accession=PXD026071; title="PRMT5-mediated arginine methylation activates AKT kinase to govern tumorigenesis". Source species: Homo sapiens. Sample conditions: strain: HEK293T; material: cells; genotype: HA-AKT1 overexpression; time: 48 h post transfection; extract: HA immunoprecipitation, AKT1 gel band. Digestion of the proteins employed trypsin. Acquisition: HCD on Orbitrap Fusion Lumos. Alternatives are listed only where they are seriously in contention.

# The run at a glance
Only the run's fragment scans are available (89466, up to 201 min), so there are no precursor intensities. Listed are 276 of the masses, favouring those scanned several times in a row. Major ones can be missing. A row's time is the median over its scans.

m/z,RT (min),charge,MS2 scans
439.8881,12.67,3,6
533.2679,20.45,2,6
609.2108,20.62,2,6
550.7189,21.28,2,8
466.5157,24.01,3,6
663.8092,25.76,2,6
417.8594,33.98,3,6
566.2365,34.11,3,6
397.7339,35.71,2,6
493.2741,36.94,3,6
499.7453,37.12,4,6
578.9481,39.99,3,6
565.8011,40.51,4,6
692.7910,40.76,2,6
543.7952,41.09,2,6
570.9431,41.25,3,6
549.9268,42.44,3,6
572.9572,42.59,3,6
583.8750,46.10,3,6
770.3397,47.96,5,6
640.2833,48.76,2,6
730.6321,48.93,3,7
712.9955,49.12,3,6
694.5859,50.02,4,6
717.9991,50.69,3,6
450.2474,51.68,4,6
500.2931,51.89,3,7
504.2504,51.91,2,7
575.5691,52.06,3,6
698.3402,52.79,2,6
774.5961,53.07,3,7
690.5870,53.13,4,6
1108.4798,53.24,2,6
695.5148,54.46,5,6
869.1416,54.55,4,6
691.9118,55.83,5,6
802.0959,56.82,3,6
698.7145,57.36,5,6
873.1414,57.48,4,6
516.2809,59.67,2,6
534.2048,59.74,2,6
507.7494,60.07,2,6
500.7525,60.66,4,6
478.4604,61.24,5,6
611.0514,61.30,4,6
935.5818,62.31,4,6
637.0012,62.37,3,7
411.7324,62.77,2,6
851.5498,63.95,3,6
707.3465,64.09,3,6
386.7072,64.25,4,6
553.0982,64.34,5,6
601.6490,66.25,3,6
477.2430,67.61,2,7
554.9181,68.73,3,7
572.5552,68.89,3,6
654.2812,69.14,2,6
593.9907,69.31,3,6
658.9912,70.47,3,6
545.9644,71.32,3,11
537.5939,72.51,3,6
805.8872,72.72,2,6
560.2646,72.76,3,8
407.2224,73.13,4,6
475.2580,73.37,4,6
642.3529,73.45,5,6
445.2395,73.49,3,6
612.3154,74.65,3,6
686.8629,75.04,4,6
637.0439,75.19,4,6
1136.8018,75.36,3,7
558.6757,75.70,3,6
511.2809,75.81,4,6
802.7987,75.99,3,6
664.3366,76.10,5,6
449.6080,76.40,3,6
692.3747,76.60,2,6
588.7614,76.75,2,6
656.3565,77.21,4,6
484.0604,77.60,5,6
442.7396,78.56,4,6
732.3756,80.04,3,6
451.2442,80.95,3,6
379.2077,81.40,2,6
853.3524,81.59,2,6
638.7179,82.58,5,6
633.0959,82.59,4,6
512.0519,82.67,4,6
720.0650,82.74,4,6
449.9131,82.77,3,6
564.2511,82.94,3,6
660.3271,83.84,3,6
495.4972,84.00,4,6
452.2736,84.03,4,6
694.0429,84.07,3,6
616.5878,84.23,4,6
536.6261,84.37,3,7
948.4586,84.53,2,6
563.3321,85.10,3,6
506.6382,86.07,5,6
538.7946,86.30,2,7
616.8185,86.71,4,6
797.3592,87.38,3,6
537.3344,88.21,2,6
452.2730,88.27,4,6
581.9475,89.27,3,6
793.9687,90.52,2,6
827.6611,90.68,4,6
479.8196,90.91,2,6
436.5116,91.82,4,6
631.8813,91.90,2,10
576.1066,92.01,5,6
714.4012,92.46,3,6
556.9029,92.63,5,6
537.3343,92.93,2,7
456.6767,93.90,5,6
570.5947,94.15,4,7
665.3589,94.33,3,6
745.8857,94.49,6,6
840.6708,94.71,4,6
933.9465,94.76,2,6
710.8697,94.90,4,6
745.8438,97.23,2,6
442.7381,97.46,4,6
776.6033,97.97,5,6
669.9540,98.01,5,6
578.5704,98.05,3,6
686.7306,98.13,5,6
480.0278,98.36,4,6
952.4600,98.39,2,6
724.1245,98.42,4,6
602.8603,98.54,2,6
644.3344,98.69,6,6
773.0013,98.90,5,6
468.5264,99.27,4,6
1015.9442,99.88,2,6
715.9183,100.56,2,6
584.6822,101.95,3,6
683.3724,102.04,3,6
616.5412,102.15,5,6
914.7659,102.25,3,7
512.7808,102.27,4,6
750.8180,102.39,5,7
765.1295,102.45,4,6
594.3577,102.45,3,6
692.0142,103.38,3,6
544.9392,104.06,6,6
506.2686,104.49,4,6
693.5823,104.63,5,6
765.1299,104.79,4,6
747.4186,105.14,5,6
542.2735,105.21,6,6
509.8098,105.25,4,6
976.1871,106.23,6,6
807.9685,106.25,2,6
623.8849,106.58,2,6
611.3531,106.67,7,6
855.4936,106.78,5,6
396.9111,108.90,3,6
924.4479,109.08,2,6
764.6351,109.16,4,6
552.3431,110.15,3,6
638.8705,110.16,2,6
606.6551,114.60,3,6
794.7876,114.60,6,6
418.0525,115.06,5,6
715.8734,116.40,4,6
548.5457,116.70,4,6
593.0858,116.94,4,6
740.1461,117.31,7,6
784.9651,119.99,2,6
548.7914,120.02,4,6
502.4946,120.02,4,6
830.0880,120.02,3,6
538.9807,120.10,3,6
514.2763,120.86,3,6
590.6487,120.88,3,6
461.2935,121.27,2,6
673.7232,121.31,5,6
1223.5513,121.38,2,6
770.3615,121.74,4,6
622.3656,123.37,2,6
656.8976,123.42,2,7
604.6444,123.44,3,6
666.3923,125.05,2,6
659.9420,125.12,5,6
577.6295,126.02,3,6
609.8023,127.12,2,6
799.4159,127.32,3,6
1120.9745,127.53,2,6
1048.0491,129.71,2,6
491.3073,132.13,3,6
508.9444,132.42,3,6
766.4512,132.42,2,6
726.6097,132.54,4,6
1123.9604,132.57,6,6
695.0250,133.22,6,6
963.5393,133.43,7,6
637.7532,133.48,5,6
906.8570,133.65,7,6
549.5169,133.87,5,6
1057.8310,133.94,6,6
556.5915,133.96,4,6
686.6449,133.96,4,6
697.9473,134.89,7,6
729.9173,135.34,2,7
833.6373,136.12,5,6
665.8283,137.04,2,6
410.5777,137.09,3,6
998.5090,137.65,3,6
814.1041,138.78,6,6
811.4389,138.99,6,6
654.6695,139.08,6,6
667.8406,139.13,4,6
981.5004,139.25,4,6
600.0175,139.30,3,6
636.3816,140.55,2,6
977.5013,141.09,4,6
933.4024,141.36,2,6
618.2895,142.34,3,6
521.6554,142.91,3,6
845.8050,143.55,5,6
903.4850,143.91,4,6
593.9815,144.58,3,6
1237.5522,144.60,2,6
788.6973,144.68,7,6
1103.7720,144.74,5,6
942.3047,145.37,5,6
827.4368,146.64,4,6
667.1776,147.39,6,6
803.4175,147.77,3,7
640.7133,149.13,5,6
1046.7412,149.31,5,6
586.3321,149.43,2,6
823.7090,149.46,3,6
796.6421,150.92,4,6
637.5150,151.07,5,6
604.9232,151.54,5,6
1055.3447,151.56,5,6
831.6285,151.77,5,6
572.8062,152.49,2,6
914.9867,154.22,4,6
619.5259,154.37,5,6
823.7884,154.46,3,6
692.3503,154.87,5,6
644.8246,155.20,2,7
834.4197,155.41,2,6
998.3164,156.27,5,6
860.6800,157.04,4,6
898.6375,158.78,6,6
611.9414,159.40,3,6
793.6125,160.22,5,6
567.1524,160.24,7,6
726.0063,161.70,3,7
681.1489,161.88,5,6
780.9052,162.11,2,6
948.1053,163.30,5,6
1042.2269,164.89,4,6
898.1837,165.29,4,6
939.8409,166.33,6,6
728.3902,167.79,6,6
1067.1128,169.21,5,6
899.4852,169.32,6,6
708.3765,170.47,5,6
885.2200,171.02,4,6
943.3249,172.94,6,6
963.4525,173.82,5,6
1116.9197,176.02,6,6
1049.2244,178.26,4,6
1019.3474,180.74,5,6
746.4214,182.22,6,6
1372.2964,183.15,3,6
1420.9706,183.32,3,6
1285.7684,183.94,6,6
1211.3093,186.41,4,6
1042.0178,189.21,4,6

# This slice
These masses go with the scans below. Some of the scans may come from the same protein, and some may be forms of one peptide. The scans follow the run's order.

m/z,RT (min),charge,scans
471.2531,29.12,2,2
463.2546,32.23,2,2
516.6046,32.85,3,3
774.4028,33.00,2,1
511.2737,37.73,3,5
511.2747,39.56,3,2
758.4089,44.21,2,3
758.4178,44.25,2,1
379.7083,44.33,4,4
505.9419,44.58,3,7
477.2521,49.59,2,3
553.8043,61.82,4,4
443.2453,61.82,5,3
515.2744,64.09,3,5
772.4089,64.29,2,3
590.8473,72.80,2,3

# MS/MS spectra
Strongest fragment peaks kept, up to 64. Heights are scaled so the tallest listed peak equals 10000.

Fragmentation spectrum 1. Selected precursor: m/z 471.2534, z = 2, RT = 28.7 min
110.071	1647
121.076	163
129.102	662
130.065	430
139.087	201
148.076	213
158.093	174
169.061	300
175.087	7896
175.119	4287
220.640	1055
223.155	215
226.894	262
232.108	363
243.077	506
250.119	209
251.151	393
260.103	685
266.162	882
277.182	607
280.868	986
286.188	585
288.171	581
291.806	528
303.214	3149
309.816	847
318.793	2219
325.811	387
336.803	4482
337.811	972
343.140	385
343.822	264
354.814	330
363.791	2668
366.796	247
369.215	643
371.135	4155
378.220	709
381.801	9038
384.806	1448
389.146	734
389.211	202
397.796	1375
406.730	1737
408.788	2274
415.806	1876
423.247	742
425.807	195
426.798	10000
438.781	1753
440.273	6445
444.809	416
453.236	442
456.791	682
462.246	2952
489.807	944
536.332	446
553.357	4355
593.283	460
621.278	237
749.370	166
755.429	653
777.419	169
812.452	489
Assigned peaks: 175.119 = y1; 303.214 = y2; 440.273 = y3; 553.357 = y4; 277.182 = y4^2; 755.429 = y5; 378.220 = y5^2; 812.452 = y6; 406.730 = y6^2; 389.146 = b3; 158.093 = y1-NH3; 286.188 = y2-NH3; 423.247 = y3-NH3; 536.332 = y4-NH3; 169.061 = b2-H2O; 371.135 = b3-H2O; 621.278 = b5-H2O; 749.370 = b6-H2O; 462.246 = parent-H2O^2; 110.071 = imm. H
Suggested sequence: EGW[Oxidation]LHKR
Posterior probability: 90%
Competing matches: none

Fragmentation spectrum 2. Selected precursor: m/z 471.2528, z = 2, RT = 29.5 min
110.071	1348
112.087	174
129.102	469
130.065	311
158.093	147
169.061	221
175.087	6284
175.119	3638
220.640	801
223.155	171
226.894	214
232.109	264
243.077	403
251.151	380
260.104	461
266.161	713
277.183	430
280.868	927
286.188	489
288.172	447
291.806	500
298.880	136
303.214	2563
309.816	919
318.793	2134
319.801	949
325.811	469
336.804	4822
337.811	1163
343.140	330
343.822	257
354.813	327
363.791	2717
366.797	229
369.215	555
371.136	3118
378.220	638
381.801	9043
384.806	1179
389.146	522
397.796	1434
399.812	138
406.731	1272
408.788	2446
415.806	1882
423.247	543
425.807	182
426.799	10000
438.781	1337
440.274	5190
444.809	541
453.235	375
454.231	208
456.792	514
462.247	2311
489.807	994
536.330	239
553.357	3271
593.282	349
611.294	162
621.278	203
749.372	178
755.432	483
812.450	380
Same precursor as scan 1. The peaks in common include scan 1's y2, y3, y4, y4^2, y5, y5^2, y6 and y6^2.
Assigned peaks: 175.119 = y1; 303.214 = y2; 440.274 = y3; 553.357 = y4; 277.183 = y4^2; 755.432 = y5; 378.220 = y5^2; 812.450 = y6; 406.731 = y6^2; 389.146 = b3; 158.093 = y1-NH3; 286.188 = y2-NH3; 423.247 = y3-NH3; 536.330 = y4-NH3; 169.061 = b2-H2O; 371.136 = b3-H2O; 621.278 = b5-H2O; 749.372 = b6-H2O; 462.247 = parent-H2O^2; 110.071 = imm. H; 112.087 = imm. R-NH3
Suggested sequence: EGW[Oxidation]LHKR
Posterior probability: 90%
Competing matches: none

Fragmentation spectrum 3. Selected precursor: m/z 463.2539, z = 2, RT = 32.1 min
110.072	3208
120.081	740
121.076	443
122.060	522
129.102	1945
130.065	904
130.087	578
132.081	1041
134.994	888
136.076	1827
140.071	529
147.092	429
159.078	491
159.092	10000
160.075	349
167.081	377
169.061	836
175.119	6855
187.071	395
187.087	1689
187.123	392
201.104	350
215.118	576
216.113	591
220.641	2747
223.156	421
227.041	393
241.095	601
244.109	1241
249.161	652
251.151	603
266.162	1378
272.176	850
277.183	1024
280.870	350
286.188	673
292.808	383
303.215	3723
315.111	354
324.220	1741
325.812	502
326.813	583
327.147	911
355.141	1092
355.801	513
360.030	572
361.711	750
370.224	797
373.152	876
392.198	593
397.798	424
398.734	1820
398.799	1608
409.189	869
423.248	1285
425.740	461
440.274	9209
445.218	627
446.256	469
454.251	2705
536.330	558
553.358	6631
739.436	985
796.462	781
Compared with scan 2, the neutral mass is about 16.00 Da lighter. Shared peaks include scan 2's y1, y2, y3, y4 and y4^2. Moved by the same mass, divided by the ion's charge: scan 2's b3 to 373.152, y5 to 739.436, y5^2 to 370.224, y6 to 796.462, y6^2 to 398.734.
Assigned peaks: 175.119 = y1; 303.215 = y2; 440.274 = y3; 553.358 = y4; 277.183 = y4^2; 739.436 = y5; 370.224 = y5^2; 796.462 = y6; 398.734 = y6^2; 187.071 = b2; 373.152 = b3; 286.188 = y2-NH3; 423.248 = y3-NH3; 536.330 = y4-NH3; 361.711 = y5-NH3^2; 169.061 = b2-H2O; 355.141 = b3-H2O; 159.078 = a2; 454.251 = parent-H2O^2; 216.113 = GW-CO internal; 223.156 = LH-CO internal; 244.109 = GW internal; 251.151 = LH internal; 266.162 = HK internal; 110.072 = imm. H; 159.092 = imm. W
Suggested sequence: EGWLHKR
Posterior probability: 99%
Competing matches: none

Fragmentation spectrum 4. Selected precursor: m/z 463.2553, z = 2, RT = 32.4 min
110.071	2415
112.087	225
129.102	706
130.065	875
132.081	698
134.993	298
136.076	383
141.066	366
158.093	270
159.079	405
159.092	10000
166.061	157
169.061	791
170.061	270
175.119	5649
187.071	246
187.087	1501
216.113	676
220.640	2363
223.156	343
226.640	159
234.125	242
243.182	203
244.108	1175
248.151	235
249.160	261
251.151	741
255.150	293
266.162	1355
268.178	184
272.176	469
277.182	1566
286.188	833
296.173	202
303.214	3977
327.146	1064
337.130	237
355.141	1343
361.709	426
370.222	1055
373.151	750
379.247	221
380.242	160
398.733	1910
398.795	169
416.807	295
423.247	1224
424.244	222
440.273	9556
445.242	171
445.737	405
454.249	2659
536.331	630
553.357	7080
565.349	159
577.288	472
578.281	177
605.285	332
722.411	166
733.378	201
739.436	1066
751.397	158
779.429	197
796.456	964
Same precursor as scan 3 and at about the same time. Recurring here: scan 3's y2, y3, y4, y4^2, y5, y5^2, y6 and y6^2.
Assigned peaks: 175.119 = y1; 303.214 = y2; 440.273 = y3; 553.357 = y4; 277.182 = y4^2; 739.436 = y5; 370.222 = y5^2; 796.456 = y6; 398.733 = y6^2; 187.071 = b2; 373.151 = b3; 751.397 = b6; 158.093 = y1-NH3; 286.188 = y2-NH3; 423.247 = y3-NH3; 536.331 = y4-NH3; 722.411 = y5-NH3; 361.709 = y5-NH3^2; 779.429 = y6-NH3; 169.061 = b2-H2O; 355.141 = b3-H2O; 605.285 = b5-H2O; 733.378 = b6-H2O; 159.079 = a2; 454.249 = parent-H2O^2; 216.113 = GW-CO internal; 223.156 = LH-CO internal; 244.108 = GW internal; 251.151 = LH internal; 266.162 = HK internal; 379.247 = LHK internal; 110.071 = imm. H; 112.087 = imm. R-NH3; 159.092 = imm. W
Suggested sequence: EGWLHKR
Posterior probability: 99%
Competing matches: none

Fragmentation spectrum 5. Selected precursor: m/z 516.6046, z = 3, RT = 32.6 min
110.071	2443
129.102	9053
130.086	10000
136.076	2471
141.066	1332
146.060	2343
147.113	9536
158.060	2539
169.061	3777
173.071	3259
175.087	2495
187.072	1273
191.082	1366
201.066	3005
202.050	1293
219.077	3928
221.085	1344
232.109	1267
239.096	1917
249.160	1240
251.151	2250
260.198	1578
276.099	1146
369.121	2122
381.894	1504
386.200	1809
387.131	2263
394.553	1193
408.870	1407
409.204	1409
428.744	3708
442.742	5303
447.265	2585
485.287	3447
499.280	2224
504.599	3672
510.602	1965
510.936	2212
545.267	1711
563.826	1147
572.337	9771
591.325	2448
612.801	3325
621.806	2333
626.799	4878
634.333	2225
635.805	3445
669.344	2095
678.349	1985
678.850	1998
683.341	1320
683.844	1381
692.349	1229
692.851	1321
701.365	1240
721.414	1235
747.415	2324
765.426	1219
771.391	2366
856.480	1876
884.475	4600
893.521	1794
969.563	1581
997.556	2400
Assigned peaks: 147.113 = y1; 260.198 = y2; 765.426 = y6; 893.521 = y7; 447.265 = y7^2; 572.337 = y9^2; 381.894 = y9^3; 187.072 = b2; 129.102 = y1-H2O; 130.086 = y1-NH3; 747.415 = y6-H2O; 563.826 = y9-NH3^2; 701.365 = y11-NH3^2; 169.061 = b2-H2O; 387.131 = b3-H2O; 635.805 = b10-H2O^2; 692.349 = b11-H2O^2; 510.602 = parent-H2O^3; 110.071 = imm. H; 136.076 = imm. Y; 510.936 = parent-H2O^3 M+1; 692.851 = b11-H2O^2 M+1
Suggested sequence: EGW[Dioxidation]LHKRGEYIK
Posterior probability: 90%
Competing matches: none

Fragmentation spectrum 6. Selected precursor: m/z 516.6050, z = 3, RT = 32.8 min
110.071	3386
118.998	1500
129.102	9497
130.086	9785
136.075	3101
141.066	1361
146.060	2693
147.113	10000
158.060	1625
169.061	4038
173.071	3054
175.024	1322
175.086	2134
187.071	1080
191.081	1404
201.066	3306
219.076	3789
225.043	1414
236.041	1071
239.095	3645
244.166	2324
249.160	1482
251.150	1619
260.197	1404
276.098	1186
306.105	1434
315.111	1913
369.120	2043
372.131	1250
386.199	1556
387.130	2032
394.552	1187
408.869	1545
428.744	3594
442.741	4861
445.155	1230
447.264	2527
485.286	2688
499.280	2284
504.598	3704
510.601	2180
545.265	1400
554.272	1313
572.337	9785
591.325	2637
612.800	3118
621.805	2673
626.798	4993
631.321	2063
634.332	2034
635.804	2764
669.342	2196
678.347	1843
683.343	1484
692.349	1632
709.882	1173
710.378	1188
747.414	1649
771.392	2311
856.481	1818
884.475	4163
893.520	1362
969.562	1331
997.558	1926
The same precursor as scan 5 and at about the same time. The peaks in common include that scan's b2, y1, y2, y7, y7^2 and y9^2.
Assigned peaks: 147.113 = y1; 260.197 = y2; 893.520 = y7; 447.264 = y7^2; 572.337 = y9^2; 709.882 = y11^2; 187.071 = b2; 129.102 = y1-H2O; 130.086 = y1-NH3; 747.414 = y6-H2O; 169.061 = b2-H2O; 387.130 = b3-H2O; 554.272 = b9-H2O^2; 635.804 = b10-H2O^2; 692.349 = b11-H2O^2; 510.601 = parent-H2O^3; 110.071 = imm. H; 136.075 = imm. Y; 710.378 = y11^2 M+1
Suggested sequence: EGW[Dioxidation]LHKRGEYIK
Posterior probability: 90%
Competing matches: none

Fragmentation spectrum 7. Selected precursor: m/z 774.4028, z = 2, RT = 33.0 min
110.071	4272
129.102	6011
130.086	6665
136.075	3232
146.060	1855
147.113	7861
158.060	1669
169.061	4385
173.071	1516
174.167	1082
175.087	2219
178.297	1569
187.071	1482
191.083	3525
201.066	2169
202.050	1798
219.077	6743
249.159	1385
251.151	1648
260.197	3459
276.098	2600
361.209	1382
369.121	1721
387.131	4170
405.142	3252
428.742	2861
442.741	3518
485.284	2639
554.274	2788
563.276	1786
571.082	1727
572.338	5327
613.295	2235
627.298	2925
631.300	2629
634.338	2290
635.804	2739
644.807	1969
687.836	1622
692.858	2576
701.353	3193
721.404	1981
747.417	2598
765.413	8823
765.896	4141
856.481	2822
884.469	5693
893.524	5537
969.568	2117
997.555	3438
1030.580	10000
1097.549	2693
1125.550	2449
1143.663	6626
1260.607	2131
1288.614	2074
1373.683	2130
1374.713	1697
The same neutral mass as scan 5, at another charge and at about the same time. Recurring here: that scan's b2, y1, y2, y7 and y9^2.
Assigned peaks: 147.113 = y1; 260.197 = y2; 893.524 = y7; 1030.580 = y8; 1143.663 = y9; 572.338 = y9^2; 187.071 = b2; 405.142 = b3; 1125.550 = b9; 563.276 = b9^2; 1288.614 = b10; 644.807 = b10^2; 701.353 = b11^2; 129.102 = y1-H2O; 130.086 = y1-NH3; 747.417 = y6-H2O; 169.061 = b2-H2O; 387.131 = b3-H2O; 554.274 = b9-H2O^2; 635.804 = b10-H2O^2; 1097.549 = a9; 1260.607 = a10; 765.896 = parent-NH3^2; 251.151 = LH internal; 276.098 = GW[Dioxidation] internal; 110.071 = imm. H; 136.075 = imm. Y
Suggested sequence: EGW[Dioxidation]LHKRGEYIK
Posterior probability: 90%
Competing matches: none

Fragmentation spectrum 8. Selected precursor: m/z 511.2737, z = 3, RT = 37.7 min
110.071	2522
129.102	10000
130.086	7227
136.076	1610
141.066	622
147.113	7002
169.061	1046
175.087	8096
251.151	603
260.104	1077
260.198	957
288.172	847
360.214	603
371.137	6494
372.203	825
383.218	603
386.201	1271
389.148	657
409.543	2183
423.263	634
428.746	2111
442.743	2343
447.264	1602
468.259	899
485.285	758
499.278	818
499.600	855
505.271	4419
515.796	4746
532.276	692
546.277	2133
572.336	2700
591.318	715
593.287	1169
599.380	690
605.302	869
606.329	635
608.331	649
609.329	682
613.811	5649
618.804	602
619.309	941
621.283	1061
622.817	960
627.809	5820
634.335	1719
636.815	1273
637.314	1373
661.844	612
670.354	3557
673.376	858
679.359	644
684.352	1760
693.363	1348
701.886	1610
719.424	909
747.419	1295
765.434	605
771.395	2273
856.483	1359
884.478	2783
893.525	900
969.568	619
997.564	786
Against scan 1, the neutral mass is about 590.31 Da heavier. The peaks in common include scan 1's b3. Moved by the same mass, divided by the ion's charge: scan 1's y1 to 765.434 (y6 here), y2 to 893.525 (y7 here), y4^2 to 572.336 (y9^2 here), y5^2 to 673.376 (y10^2 here), y6^2 to 701.886 (y11^2 here).
Assigned peaks: 147.113 = y1; 260.198 = y2; 423.263 = y3; 609.329 = y5; 765.434 = y6; 383.218 = y6^2; 893.525 = y7; 447.264 = y7^2; 515.796 = y8^2; 572.336 = y9^2; 673.376 = y10^2; 701.886 = y11^2; 468.259 = y11^3; 389.148 = b3; 636.815 = b10^2; 693.363 = b11^2; 129.102 = y1-H2O; 130.086 = y1-NH3; 591.318 = y5-H2O; 747.419 = y6-H2O; 169.061 = b2-H2O; 371.137 = b3-H2O; 621.283 = b5-H2O; 546.277 = b9-H2O^2; 627.809 = b10-H2O^2; 684.352 = b11-H2O^2; 505.271 = parent-H2O^3; 251.151 = LH internal; 260.104 = GW[Oxidation] internal; 110.071 = imm. H; 136.076 = imm. Y; 637.314 = b10^2 M+1
Suggested sequence: EGW[Oxidation]LHKRGEYIK
Posterior probability: 90%
Competing matches: none

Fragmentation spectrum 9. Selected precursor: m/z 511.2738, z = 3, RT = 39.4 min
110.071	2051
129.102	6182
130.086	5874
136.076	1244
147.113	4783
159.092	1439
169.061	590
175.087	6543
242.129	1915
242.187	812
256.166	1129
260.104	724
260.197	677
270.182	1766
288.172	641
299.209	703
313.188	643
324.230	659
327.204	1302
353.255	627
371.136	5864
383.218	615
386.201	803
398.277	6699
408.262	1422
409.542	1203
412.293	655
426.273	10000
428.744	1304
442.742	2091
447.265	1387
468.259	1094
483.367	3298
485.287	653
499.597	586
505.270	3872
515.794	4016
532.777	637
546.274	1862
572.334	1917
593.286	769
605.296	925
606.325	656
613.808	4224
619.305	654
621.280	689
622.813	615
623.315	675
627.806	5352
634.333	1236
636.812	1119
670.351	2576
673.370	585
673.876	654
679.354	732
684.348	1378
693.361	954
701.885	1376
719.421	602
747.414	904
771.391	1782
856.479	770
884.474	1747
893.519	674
Same precursor as scan 8, but 2 min later. Recurring here: that scan's y6^2, y7, y7^2, y8^2, y9^2, y10^2, y11^2 and y11^3.
Assigned peaks: 147.113 = y1; 260.197 = y2; 383.218 = y6^2; 893.519 = y7; 447.265 = y7^2; 515.794 = y8^2; 572.334 = y9^2; 673.370 = y10^2; 701.885 = y11^2; 468.259 = y11^3; 636.812 = b10^2; 693.361 = b11^2; 129.102 = y1-H2O; 130.086 = y1-NH3; 242.187 = y2-H2O; 747.414 = y6-H2O; 169.061 = b2-H2O; 371.136 = b3-H2O; 621.280 = b5-H2O; 546.274 = b9-H2O^2; 627.806 = b10-H2O^2; 684.348 = b11-H2O^2; 505.270 = parent-H2O^3; 260.104 = GW[Oxidation] internal; 110.071 = imm. H; 136.076 = imm. Y; 159.092 = imm. W; 673.876 = y10^2 M+1
Suggested sequence: EGW[Oxidation]LHKRGEYIK
Posterior probability: 90%
Competing matches: none

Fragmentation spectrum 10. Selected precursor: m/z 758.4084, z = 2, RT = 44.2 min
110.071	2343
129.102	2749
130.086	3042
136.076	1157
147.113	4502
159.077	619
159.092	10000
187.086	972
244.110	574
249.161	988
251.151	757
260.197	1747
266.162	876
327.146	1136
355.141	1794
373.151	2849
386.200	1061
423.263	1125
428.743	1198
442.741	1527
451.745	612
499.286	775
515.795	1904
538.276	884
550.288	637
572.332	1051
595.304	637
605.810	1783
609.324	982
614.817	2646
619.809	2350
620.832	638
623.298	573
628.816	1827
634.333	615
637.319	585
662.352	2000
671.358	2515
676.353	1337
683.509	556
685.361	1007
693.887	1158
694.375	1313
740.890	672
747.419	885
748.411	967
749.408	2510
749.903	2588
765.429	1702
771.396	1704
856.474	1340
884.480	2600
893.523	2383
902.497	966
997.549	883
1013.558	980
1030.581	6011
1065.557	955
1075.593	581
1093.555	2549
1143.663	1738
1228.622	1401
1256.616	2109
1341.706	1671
Relative to scan 8, the neutral mass is about 16.00 Da lighter. Shared peaks include scan 8's y1, y2, y3, y5, y6, y7, y8^2 and y9^2. Moved by the same mass, divided by the ion's charge: scan 8's b3 to 373.151, b10^2 to 628.816, b11^2 to 685.361, y11^2 to 693.887.
Assigned peaks: 147.113 = y1; 260.197 = y2; 423.263 = y3; 609.324 = y5; 765.429 = y6; 893.523 = y7; 1030.581 = y8; 515.795 = y8^2; 1143.663 = y9; 572.332 = y9^2; 693.887 = y11^2; 373.151 = b3; 623.298 = b5; 1093.555 = b9; 1256.616 = b10; 628.816 = b10^2; 685.361 = b11^2; 129.102 = y1-H2O; 130.086 = y1-NH3; 747.419 = y6-H2O; 1013.558 = y8-NH3; 355.141 = b3-H2O; 538.276 = b9-H2O^2; 619.809 = b10-H2O^2; 676.353 = b11-H2O^2; 159.077 = a2; 595.304 = a5; 1065.557 = a9; 1228.622 = a10; 749.408 = parent-H2O^2; 244.110 = GW internal; 251.151 = LH internal; 266.162 = HK internal; 110.071 = imm. H; 136.076 = imm. Y; 159.092 = imm. W; 749.903 = parent-H2O^2 M+1
Suggested sequence: EGWLHKRGEYIK
Posterior probability: 99%
Competing matches: none

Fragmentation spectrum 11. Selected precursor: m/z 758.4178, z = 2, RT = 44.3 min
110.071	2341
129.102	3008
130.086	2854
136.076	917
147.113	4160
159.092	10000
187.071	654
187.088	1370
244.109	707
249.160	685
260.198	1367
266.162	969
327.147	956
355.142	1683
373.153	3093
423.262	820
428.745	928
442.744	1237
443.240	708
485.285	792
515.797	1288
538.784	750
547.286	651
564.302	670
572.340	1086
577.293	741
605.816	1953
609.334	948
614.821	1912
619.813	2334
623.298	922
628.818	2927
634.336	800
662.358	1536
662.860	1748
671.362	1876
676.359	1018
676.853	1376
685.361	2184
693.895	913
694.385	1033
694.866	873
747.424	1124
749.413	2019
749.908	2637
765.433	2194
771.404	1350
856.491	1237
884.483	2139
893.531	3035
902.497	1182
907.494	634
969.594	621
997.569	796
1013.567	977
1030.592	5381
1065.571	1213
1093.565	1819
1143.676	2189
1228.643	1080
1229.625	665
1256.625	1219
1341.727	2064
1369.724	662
Same precursor as scan 10 and at about the same time. The peaks in common include that scan's y5, y6, y7, y8, y8^2, y9, y9^2 and y11^2.
Assigned peaks: 147.113 = y1; 260.198 = y2; 423.262 = y3; 609.334 = y5; 765.433 = y6; 893.531 = y7; 1030.592 = y8; 515.797 = y8^2; 1143.676 = y9; 572.340 = y9^2; 693.895 = y11^2; 187.071 = b2; 373.153 = b3; 623.298 = b5; 907.494 = b7; 1093.565 = b9; 547.286 = b9^2; 1256.625 = b10; 628.818 = b10^2; 1369.724 = b11; 685.361 = b11^2; 129.102 = y1-H2O; 130.086 = y1-NH3; 747.424 = y6-H2O; 1013.567 = y8-NH3; 355.142 = b3-H2O; 619.813 = b10-H2O^2; 676.359 = b11-H2O^2; 676.853 = b11-NH3^2; 1065.571 = a9; 1341.727 = a11; 749.413 = parent-H2O^2; 749.908 = parent-NH3^2; 244.109 = GW internal; 266.162 = HK internal; 110.071 = imm. H; 136.076 = imm. Y; 159.092 = imm. W
Suggested sequence: EGWLHKRGEYIK
Posterior probability: 90%
Competing matches: none

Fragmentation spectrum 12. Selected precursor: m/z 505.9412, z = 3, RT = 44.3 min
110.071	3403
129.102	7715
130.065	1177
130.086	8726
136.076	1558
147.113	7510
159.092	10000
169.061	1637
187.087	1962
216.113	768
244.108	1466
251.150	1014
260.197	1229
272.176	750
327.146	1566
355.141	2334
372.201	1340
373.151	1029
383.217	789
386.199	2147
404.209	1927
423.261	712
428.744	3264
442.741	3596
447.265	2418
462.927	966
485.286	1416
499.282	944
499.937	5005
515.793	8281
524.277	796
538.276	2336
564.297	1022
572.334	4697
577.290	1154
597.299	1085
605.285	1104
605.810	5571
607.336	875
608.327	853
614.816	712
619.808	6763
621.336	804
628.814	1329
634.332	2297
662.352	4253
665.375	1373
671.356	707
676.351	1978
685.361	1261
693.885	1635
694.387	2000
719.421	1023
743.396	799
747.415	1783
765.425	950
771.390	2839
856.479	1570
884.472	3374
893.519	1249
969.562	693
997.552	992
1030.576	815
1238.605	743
Same neutral mass as scan 10, at another charge and at about the same time. The peaks in common include scan 10's y2, y3, y6, y7, y8, y8^2, y9^2 and y11^2.
Assigned peaks: 147.113 = y1; 260.197 = y2; 423.261 = y3; 765.425 = y6; 383.217 = y6^2; 893.519 = y7; 447.265 = y7^2; 1030.576 = y8; 515.793 = y8^2; 572.334 = y9^2; 665.375 = y10^2; 693.885 = y11^2; 462.927 = y11^3; 373.151 = b3; 628.814 = b10^2; 685.361 = b11^2; 129.102 = y1-H2O; 130.086 = y1-NH3; 747.415 = y6-H2O; 169.061 = b2-H2O; 355.141 = b3-H2O; 605.285 = b5-H2O; 538.276 = b9-H2O^2; 1238.605 = b10-H2O; 619.808 = b10-H2O^2; 676.351 = b11-H2O^2; 499.937 = parent-H2O^3; 216.113 = GW-CO internal; 244.108 = GW internal; 251.150 = LH internal; 110.071 = imm. H; 136.076 = imm. Y; 159.092 = imm. W; 694.387 = y11^2 M+1
Suggested sequence: EGWLHKRGEYIK
Posterior probability: 99%
Competing matches: none

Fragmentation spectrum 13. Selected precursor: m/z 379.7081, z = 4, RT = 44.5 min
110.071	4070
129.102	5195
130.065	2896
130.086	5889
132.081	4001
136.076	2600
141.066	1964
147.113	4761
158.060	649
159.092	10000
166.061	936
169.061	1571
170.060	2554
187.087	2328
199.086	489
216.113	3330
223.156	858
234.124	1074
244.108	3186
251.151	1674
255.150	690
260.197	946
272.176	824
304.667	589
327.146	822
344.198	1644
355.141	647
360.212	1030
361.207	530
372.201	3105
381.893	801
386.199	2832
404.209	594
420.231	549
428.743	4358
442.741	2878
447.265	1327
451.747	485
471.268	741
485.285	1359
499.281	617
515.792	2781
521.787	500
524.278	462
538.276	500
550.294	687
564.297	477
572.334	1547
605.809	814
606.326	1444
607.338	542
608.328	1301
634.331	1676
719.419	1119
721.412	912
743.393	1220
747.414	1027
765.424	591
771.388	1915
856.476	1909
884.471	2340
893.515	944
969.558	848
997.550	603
The same neutral mass as scan 10, at another charge and at about the same time. Shared peaks include scan 10's y1, y2, y6, y7, y8^2 and y9^2.
Assigned peaks: 147.113 = y1; 260.197 = y2; 765.424 = y6; 893.515 = y7; 447.265 = y7^2; 515.792 = y8^2; 344.198 = y8^3; 572.334 = y9^2; 381.893 = y9^3; 129.102 = y1-H2O; 130.086 = y1-NH3; 747.414 = y6-H2O; 169.061 = b2-H2O; 355.141 = b3-H2O; 538.276 = b9-H2O^2; 471.268 = KRGE internal; 110.071 = imm. H; 136.076 = imm. Y; 159.092 = imm. W
Suggested sequence: EGWLHKRGEYIK
Posterior probability: 99%
Competing matches: none

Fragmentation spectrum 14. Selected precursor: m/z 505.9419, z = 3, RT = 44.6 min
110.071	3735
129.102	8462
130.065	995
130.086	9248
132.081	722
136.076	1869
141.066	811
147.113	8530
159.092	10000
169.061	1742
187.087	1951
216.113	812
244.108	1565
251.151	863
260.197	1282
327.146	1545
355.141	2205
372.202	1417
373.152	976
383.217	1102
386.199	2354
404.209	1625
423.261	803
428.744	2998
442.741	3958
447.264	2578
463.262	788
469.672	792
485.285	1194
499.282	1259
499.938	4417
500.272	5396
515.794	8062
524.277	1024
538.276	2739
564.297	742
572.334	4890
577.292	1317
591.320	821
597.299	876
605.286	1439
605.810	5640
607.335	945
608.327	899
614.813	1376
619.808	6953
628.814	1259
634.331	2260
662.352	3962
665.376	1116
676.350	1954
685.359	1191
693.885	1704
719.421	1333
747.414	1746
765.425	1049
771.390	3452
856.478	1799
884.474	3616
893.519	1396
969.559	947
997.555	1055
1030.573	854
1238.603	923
Same neutral mass as scan 13, at another charge and at about the same time. Recurring here: scan 13's y1, y2, y6, y7, y7^2, y8^2 and y9^2.
Assigned peaks: 147.113 = y1; 260.197 = y2; 423.261 = y3; 765.425 = y6; 383.217 = y6^2; 893.519 = y7; 447.264 = y7^2; 1030.573 = y8; 515.794 = y8^2; 572.334 = y9^2; 665.376 = y10^2; 693.885 = y11^2; 373.152 = b3; 628.814 = b10^2; 685.359 = b11^2; 129.102 = y1-H2O; 130.086 = y1-NH3; 591.320 = y5-H2O; 747.414 = y6-H2O; 169.061 = b2-H2O; 355.141 = b3-H2O; 605.286 = b5-H2O; 538.276 = b9-H2O^2; 1238.603 = b10-H2O; 619.808 = b10-H2O^2; 676.350 = b11-H2O^2; 499.938 = parent-H2O^3; 216.113 = GW-CO internal; 244.108 = GW internal; 251.151 = LH internal; 110.071 = imm. H; 136.076 = imm. Y; 159.092 = imm. W; 500.272 = parent-H2O^3 M+1
Suggested sequence: EGWLHKRGEYIK
Posterior probability: 99%
Competing matches: none

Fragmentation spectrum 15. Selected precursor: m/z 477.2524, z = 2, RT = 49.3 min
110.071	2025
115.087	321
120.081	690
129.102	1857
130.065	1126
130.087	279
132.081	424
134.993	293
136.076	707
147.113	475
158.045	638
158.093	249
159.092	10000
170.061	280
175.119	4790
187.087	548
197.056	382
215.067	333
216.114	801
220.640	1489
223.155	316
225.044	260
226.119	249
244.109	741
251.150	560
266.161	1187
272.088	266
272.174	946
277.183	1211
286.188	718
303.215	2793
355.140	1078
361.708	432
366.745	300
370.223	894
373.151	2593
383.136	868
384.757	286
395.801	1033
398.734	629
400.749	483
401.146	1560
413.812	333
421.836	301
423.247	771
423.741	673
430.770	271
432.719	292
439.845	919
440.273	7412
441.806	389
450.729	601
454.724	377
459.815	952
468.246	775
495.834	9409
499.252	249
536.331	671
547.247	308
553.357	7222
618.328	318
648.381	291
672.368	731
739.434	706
Against scan 4, the neutral mass is about 27.99 Da heavier. Recurring here: scan 4's y1, y2, y3, y4, y4^2, y5, y5^2 and y6^2. Moved by the same mass: that scan's b2 to 215.067, b3 to 401.146.
Assigned peaks: 175.119 = y1; 303.215 = y2; 440.273 = y3; 553.357 = y4; 277.183 = y4^2; 739.434 = y5; 370.223 = y5^2; 398.734 = y6^2; 158.045 = b1; 215.067 = b2; 401.146 = b3; 158.093 = y1-NH3; 286.188 = y2-NH3; 423.247 = y3-NH3; 536.331 = y4-NH3; 361.708 = y5-NH3^2; 197.056 = b2-H2O; 383.136 = b3-H2O; 373.151 = a3; 468.246 = parent-H2O^2; 216.114 = GW-CO internal; 223.155 = LH-CO internal; 244.109 = GW internal; 251.150 = LH internal; 266.161 = HK internal; 110.071 = imm. H; 159.092 = imm. W
Suggested sequence: [Formyl]-EGWLHKR
Posterior probability: 90%
Competing matches: none

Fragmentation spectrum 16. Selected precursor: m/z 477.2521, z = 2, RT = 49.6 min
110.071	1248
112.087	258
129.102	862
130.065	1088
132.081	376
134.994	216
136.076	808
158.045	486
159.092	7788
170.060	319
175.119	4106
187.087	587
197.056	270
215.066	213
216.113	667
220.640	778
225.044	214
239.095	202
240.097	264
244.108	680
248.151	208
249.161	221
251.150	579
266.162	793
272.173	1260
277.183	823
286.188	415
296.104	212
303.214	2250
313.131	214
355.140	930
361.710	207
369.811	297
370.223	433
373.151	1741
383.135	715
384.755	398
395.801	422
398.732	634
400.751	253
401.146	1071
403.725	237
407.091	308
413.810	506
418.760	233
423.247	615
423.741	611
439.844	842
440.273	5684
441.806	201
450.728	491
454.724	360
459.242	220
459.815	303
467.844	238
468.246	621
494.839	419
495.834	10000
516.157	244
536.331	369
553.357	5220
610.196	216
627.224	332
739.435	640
The same precursor as scan 15 and at about the same time. The peaks in common include that scan's y1, y2, y3, y4, y4^2, y5, y5^2 and y6^2.
Assigned peaks: 175.119 = y1; 303.214 = y2; 440.273 = y3; 553.357 = y4; 277.183 = y4^2; 739.435 = y5; 370.223 = y5^2; 398.732 = y6^2; 158.045 = b1; 215.066 = b2; 401.146 = b3; 286.188 = y2-NH3; 423.247 = y3-NH3; 536.331 = y4-NH3; 361.710 = y5-NH3^2; 197.056 = b2-H2O; 383.135 = b3-H2O; 373.151 = a3; 468.246 = parent-H2O^2; 216.113 = GW-CO internal; 244.108 = GW internal; 251.150 = LH internal; 266.162 = HK internal; 110.071 = imm. H; 112.087 = imm. R-NH3; 159.092 = imm. W
Suggested sequence: [Formyl]-EGWLHKR
Posterior probability: 85%
Competing matches: something unlisted (prob. 15%)

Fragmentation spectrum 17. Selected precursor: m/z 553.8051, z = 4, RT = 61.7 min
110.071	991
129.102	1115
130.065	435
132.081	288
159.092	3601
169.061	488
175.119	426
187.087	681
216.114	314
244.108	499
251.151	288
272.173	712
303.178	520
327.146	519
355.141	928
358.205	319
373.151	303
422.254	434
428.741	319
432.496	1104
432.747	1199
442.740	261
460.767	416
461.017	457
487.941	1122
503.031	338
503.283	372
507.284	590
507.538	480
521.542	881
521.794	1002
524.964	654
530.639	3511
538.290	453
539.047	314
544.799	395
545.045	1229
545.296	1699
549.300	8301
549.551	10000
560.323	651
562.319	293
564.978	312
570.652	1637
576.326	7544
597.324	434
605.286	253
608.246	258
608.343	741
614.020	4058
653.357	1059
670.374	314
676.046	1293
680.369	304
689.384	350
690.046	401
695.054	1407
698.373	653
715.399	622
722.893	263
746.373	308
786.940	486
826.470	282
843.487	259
Assigned peaks: 175.119 = y1; 272.173 = y2; 715.399 = y5; 358.205 = y5^2; 422.254 = y6^2; 560.323 = y8^2; 653.357 = y10^2; 487.941 = y11^3; 530.639 = y12^3; 576.326 = y13^3; 614.020 = y14^3; 460.767 = y14^4; 676.046 = y15^3; 507.284 = y15^4; 695.054 = y16^3; 521.542 = y16^4; 373.151 = b3; 597.324 = y4-NH3; 698.373 = y5-NH3; 826.470 = y6-NH3; 722.893 = y11-NH3^2; 786.940 = y12-NH3^2; 169.061 = b2-H2O; 355.141 = b3-H2O; 605.286 = b5-H2O; 549.300 = parent-H2O^4; 549.551 = parent-NH3^4; 216.114 = GW-CO internal; 244.108 = GW internal; 251.151 = LH internal; 110.071 = imm. H; 159.092 = imm. W; 461.017 = y14^4 M+1; 507.538 = y15^4 M+1; 521.794 = y16^4 M+1
Suggested sequence: EGWLHKRGEYIKTWRPR
Posterior probability: 99%
Competing matches: none

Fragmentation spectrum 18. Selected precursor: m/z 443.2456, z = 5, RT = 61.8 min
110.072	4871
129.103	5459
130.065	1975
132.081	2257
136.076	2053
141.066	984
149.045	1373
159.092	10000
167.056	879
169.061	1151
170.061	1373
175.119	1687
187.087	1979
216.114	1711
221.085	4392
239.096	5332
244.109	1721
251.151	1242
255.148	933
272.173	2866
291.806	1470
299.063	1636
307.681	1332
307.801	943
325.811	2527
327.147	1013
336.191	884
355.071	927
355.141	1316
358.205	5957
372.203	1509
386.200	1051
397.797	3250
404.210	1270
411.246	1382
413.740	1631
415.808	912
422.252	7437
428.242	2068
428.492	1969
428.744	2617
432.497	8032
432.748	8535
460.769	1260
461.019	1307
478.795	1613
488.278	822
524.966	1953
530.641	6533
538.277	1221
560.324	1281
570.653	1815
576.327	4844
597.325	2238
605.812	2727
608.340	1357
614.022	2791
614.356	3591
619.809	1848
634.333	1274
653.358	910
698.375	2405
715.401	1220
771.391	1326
Same neutral mass as scan 17, in a different charge state and at about the same time. Shared peaks include that scan's y5, y5^2, y6^2, y8^2, y10^2, y12^3, y13^3 and y14^3.
Assigned peaks: 175.119 = y1; 272.173 = y2; 614.356 = y4; 307.681 = y4^2; 715.401 = y5; 358.205 = y5^2; 422.252 = y6^2; 478.795 = y7^2; 560.324 = y8^2; 653.358 = y10^2; 530.641 = y12^3; 576.327 = y13^3; 614.022 = y14^3; 255.148 = y2-NH3; 411.246 = y3-NH3; 597.325 = y4-NH3; 698.375 = y5-NH3; 413.740 = y6-NH3^2; 169.061 = b2-H2O; 355.141 = b3-H2O; 538.277 = b9-H2O^2; 619.809 = b10-H2O^2; 216.114 = GW-CO internal; 244.109 = GW internal; 251.151 = LH internal; 110.072 = imm. H; 136.076 = imm. Y; 159.092 = imm. W
Suggested sequence: EGWLHKRGEYIKTWRPR
Posterior probability: 99%
Competing matches: none

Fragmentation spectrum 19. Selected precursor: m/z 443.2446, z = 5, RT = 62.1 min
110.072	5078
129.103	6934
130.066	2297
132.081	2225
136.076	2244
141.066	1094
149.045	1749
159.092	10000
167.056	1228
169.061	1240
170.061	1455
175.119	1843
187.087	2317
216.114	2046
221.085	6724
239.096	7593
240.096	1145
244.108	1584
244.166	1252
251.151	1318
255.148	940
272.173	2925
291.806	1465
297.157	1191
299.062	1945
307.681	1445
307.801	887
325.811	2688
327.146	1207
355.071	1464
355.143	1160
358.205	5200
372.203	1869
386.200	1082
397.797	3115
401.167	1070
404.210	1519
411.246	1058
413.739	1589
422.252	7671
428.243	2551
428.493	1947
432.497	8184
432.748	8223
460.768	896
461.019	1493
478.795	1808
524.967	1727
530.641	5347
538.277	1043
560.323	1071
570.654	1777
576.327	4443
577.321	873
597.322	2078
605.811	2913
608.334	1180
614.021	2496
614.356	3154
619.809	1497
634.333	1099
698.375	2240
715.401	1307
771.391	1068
The same neutral mass as scan 17, at another charge and at about the same time. The peaks in common include scan 17's y2, y5, y5^2, y6^2, y8^2, y12^3, y13^3 and y14^3.
Assigned peaks: 175.119 = y1; 272.173 = y2; 614.356 = y4; 307.681 = y4^2; 715.401 = y5; 358.205 = y5^2; 422.252 = y6^2; 478.795 = y7^2; 560.323 = y8^2; 530.641 = y12^3; 576.327 = y13^3; 614.021 = y14^3; 255.148 = y2-NH3; 411.246 = y3-NH3; 597.322 = y4-NH3; 698.375 = y5-NH3; 413.739 = y6-NH3^2; 169.061 = b2-H2O; 355.143 = b3-H2O; 538.277 = b9-H2O^2; 619.809 = b10-H2O^2; 216.114 = GW-CO internal; 244.108 = GW internal; 251.151 = LH internal; 110.072 = imm. H; 136.076 = imm. Y; 159.092 = imm. W
Suggested sequence: EGWLHKRGEYIKTWRPR
Posterior probability: 99%
Competing matches: none

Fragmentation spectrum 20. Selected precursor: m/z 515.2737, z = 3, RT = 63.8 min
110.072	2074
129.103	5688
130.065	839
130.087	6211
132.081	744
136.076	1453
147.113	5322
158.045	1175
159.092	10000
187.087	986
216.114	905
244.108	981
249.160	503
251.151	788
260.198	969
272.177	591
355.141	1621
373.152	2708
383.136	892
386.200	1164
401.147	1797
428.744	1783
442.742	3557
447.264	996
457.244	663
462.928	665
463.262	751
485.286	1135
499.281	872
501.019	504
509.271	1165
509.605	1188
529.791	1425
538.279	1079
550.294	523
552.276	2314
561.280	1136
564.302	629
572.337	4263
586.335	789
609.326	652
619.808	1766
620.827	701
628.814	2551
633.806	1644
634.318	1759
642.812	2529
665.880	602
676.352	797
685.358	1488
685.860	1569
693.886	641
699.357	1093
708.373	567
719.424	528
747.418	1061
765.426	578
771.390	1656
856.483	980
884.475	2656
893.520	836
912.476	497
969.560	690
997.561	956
Relative to scan 11, this peptide measures about 27.98 Da heavier. The peaks in common include scan 11's y1, y2, y5, y6, y7, y9^2 and y11^2. Shifted by that mass, divided by the ion's charge: scan 11's b9^2 to 561.280, b10^2 to 642.812, b11^2 to 699.357.
Assigned peaks: 147.113 = y1; 260.198 = y2; 609.326 = y5; 765.426 = y6; 893.520 = y7; 447.264 = y7^2; 572.337 = y9^2; 693.886 = y11^2; 462.928 = y11^3; 158.045 = b1; 401.147 = b3; 561.280 = b9^2; 642.812 = b10^2; 699.357 = b11^2; 129.103 = y1-H2O; 130.087 = y1-NH3; 747.418 = y6-H2O; 383.136 = b3-H2O; 552.276 = b9-H2O^2; 633.806 = b10-H2O^2; 373.152 = a3; 509.271 = parent-H2O^3; 216.114 = GW-CO internal; 244.108 = GW internal; 251.151 = LH internal; 110.072 = imm. H; 136.076 = imm. Y; 159.092 = imm. W; 463.262 = y11^3 M+1; 509.605 = parent-H2O^3 M+1
Suggested sequence: [Formyl]-EGWLHKRGEYIK
Posterior probability: 85%
Competing matches: something unlisted (prob. 15%)

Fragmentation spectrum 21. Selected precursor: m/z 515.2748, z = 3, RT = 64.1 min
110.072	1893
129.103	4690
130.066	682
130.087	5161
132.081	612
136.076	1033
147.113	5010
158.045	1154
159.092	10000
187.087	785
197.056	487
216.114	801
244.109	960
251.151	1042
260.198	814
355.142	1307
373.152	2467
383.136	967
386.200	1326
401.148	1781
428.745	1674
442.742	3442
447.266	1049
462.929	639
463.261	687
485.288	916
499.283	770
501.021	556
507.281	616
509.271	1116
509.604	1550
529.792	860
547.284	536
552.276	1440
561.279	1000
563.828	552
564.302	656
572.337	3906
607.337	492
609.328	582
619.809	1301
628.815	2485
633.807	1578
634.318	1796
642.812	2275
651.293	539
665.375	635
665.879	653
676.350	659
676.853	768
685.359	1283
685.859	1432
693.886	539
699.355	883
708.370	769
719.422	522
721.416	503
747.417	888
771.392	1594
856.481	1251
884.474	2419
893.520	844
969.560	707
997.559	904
The same precursor as scan 20 and at about the same time. Recurring here: scan 20's y1, y2, y5, y7, y7^2, y9^2, y11^2 and y11^3.
Assigned peaks: 147.113 = y1; 260.198 = y2; 609.328 = y5; 893.520 = y7; 447.266 = y7^2; 572.337 = y9^2; 665.375 = y10^2; 693.886 = y11^2; 462.929 = y11^3; 158.045 = b1; 401.148 = b3; 651.293 = b5; 561.279 = b9^2; 642.812 = b10^2; 699.355 = b11^2; 129.103 = y1-H2O; 130.087 = y1-NH3; 747.417 = y6-H2O; 507.281 = y8-NH3^2; 563.828 = y9-NH3^2; 197.056 = b2-H2O; 383.136 = b3-H2O; 552.276 = b9-H2O^2; 633.807 = b10-H2O^2; 373.152 = a3; 509.271 = parent-H2O^3; 509.604 = parent-NH3^3; 216.114 = GW-CO internal; 244.109 = GW internal; 251.151 = LH internal; 110.072 = imm. H; 136.076 = imm. Y; 159.092 = imm. W; 463.261 = y11^3 M+1; 665.879 = y10^2 M+1
Suggested sequence: [Formyl]-EGWLHKRGEYIK
Posterior probability: 90%
Competing matches: none

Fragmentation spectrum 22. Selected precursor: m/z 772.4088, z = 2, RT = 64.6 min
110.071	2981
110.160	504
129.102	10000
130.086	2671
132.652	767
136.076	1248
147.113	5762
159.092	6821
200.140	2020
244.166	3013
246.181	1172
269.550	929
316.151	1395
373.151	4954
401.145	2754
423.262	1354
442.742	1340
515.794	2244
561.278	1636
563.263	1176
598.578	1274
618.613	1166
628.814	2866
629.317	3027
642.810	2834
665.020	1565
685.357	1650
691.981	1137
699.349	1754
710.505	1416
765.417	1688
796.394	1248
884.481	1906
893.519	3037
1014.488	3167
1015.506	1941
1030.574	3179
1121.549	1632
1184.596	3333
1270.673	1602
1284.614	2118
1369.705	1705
Same neutral mass as scan 21, at another charge. Shared peaks include scan 21's b3, b9^2, b10^2, b11^2, y1 and y7.
Assigned peaks: 147.113 = y1; 423.262 = y3; 893.519 = y7; 1030.574 = y8; 515.794 = y8^2; 401.145 = b3; 1121.549 = b9; 561.278 = b9^2; 1284.614 = b10; 642.810 = b10^2; 699.349 = b11^2; 129.102 = y1-H2O; 130.086 = y1-NH3; 373.151 = a3; 110.071 = imm. H; 136.076 = imm. Y; 159.092 = imm. W
Suggested sequence: [Formyl]-EGWLHKRGEYIK
Posterior probability: 85%
Competing matches: something unlisted (prob. 15%)

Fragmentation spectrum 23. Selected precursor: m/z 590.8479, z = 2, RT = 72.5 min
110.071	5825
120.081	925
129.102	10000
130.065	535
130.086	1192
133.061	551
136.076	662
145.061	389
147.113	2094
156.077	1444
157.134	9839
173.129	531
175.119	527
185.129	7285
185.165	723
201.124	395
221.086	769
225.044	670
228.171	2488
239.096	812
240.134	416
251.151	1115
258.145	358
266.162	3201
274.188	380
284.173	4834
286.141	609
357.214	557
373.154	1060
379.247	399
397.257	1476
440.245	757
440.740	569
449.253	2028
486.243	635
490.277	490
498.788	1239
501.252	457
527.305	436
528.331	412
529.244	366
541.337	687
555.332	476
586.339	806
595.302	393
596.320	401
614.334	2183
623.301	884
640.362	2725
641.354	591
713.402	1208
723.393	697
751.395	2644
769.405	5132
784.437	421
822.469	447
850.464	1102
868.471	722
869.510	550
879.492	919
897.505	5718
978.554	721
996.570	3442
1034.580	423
Assigned peaks: 147.113 = y1; 284.173 = y2; 397.257 = y3; 640.362 = y5; 769.405 = y6; 449.253 = y7^2; 996.570 = y8; 498.788 = y8^2; 555.332 = y9^2; 185.129 = b2; 541.337 = b5; 784.437 = b7; 1034.580 = b9; 129.102 = y1-H2O; 130.086 = y1-NH3; 266.162 = y2-H2O; 379.247 = y3-H2O; 751.395 = y6-H2O; 440.245 = y7-H2O^2; 440.740 = y7-NH3^2; 978.554 = y8-H2O; 490.277 = y8-NH3^2; 157.134 = a2; 228.171 = VK internal; 240.134 = KE-H2O internal; 251.151 = LH internal; 258.145 = KE internal; 357.214 = VKE internal; 373.154 = EGW internal; 501.252 = KEGW internal; 110.071 = imm. H
Suggested sequence: AIVKEGWLHK
Posterior probability: 99%
Competing matches: none

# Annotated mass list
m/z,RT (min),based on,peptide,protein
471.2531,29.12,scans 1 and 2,EGW[Oxidation]LHKR,AKT1 (or a close relative)
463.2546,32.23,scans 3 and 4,EGWLHKR,AKT1 (or a close relative)
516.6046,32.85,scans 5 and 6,EGW[Dioxidation]LHKRGEYIK,AKT1 (or a close relative)
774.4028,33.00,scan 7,EGW[Dioxidation]LHKRGEYIK,AKT1 (or a close relative)
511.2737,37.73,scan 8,EGW[Oxidation]LHKRGEYIK,AKT1 (or a close relative)
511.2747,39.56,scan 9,EGW[Oxidation]LHKRGEYIK,AKT1 (or a close relative)
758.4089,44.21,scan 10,EGWLHKRGEYIK,AKT1 (or a close relative)
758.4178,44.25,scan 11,EGWLHKRGEYIK,AKT1 (or a close relative)
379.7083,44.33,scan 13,EGWLHKRGEYIK,AKT1 (or a close relative)
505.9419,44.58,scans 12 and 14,EGWLHKRGEYIK,AKT1 (or a close relative)
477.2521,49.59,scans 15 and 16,[Formyl]-EGWLHKR,AKT1 (or a close relative)
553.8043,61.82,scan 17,EGWLHKRGEYIKTWRPR,AKT1 (or a close relative)
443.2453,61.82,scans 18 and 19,EGWLHKRGEYIKTWRPR,AKT1 (or a close relative)
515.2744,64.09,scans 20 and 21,[Formyl]-EGWLHKRGEYIK,AKT1 (or a close relative)
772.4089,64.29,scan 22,[Formyl]-EGWLHKRGEYIK,AKT1 (or a close relative)
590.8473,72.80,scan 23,AIVKEGWLHK,AKT1

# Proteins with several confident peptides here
- Scans 1, 2, 3, 4, 5, 6, 7, 8, 9, 10, 11, 12, 13, 14, 15, 16, 17, 18, 19, 20, 21, 22 and 23: 4 peptides of RAC-alpha serine/threonine-protein kinase (AKT1, P31749). These scans cover residues 5-25 of its 480 residues. 3 of the peptides could also come from a close relative.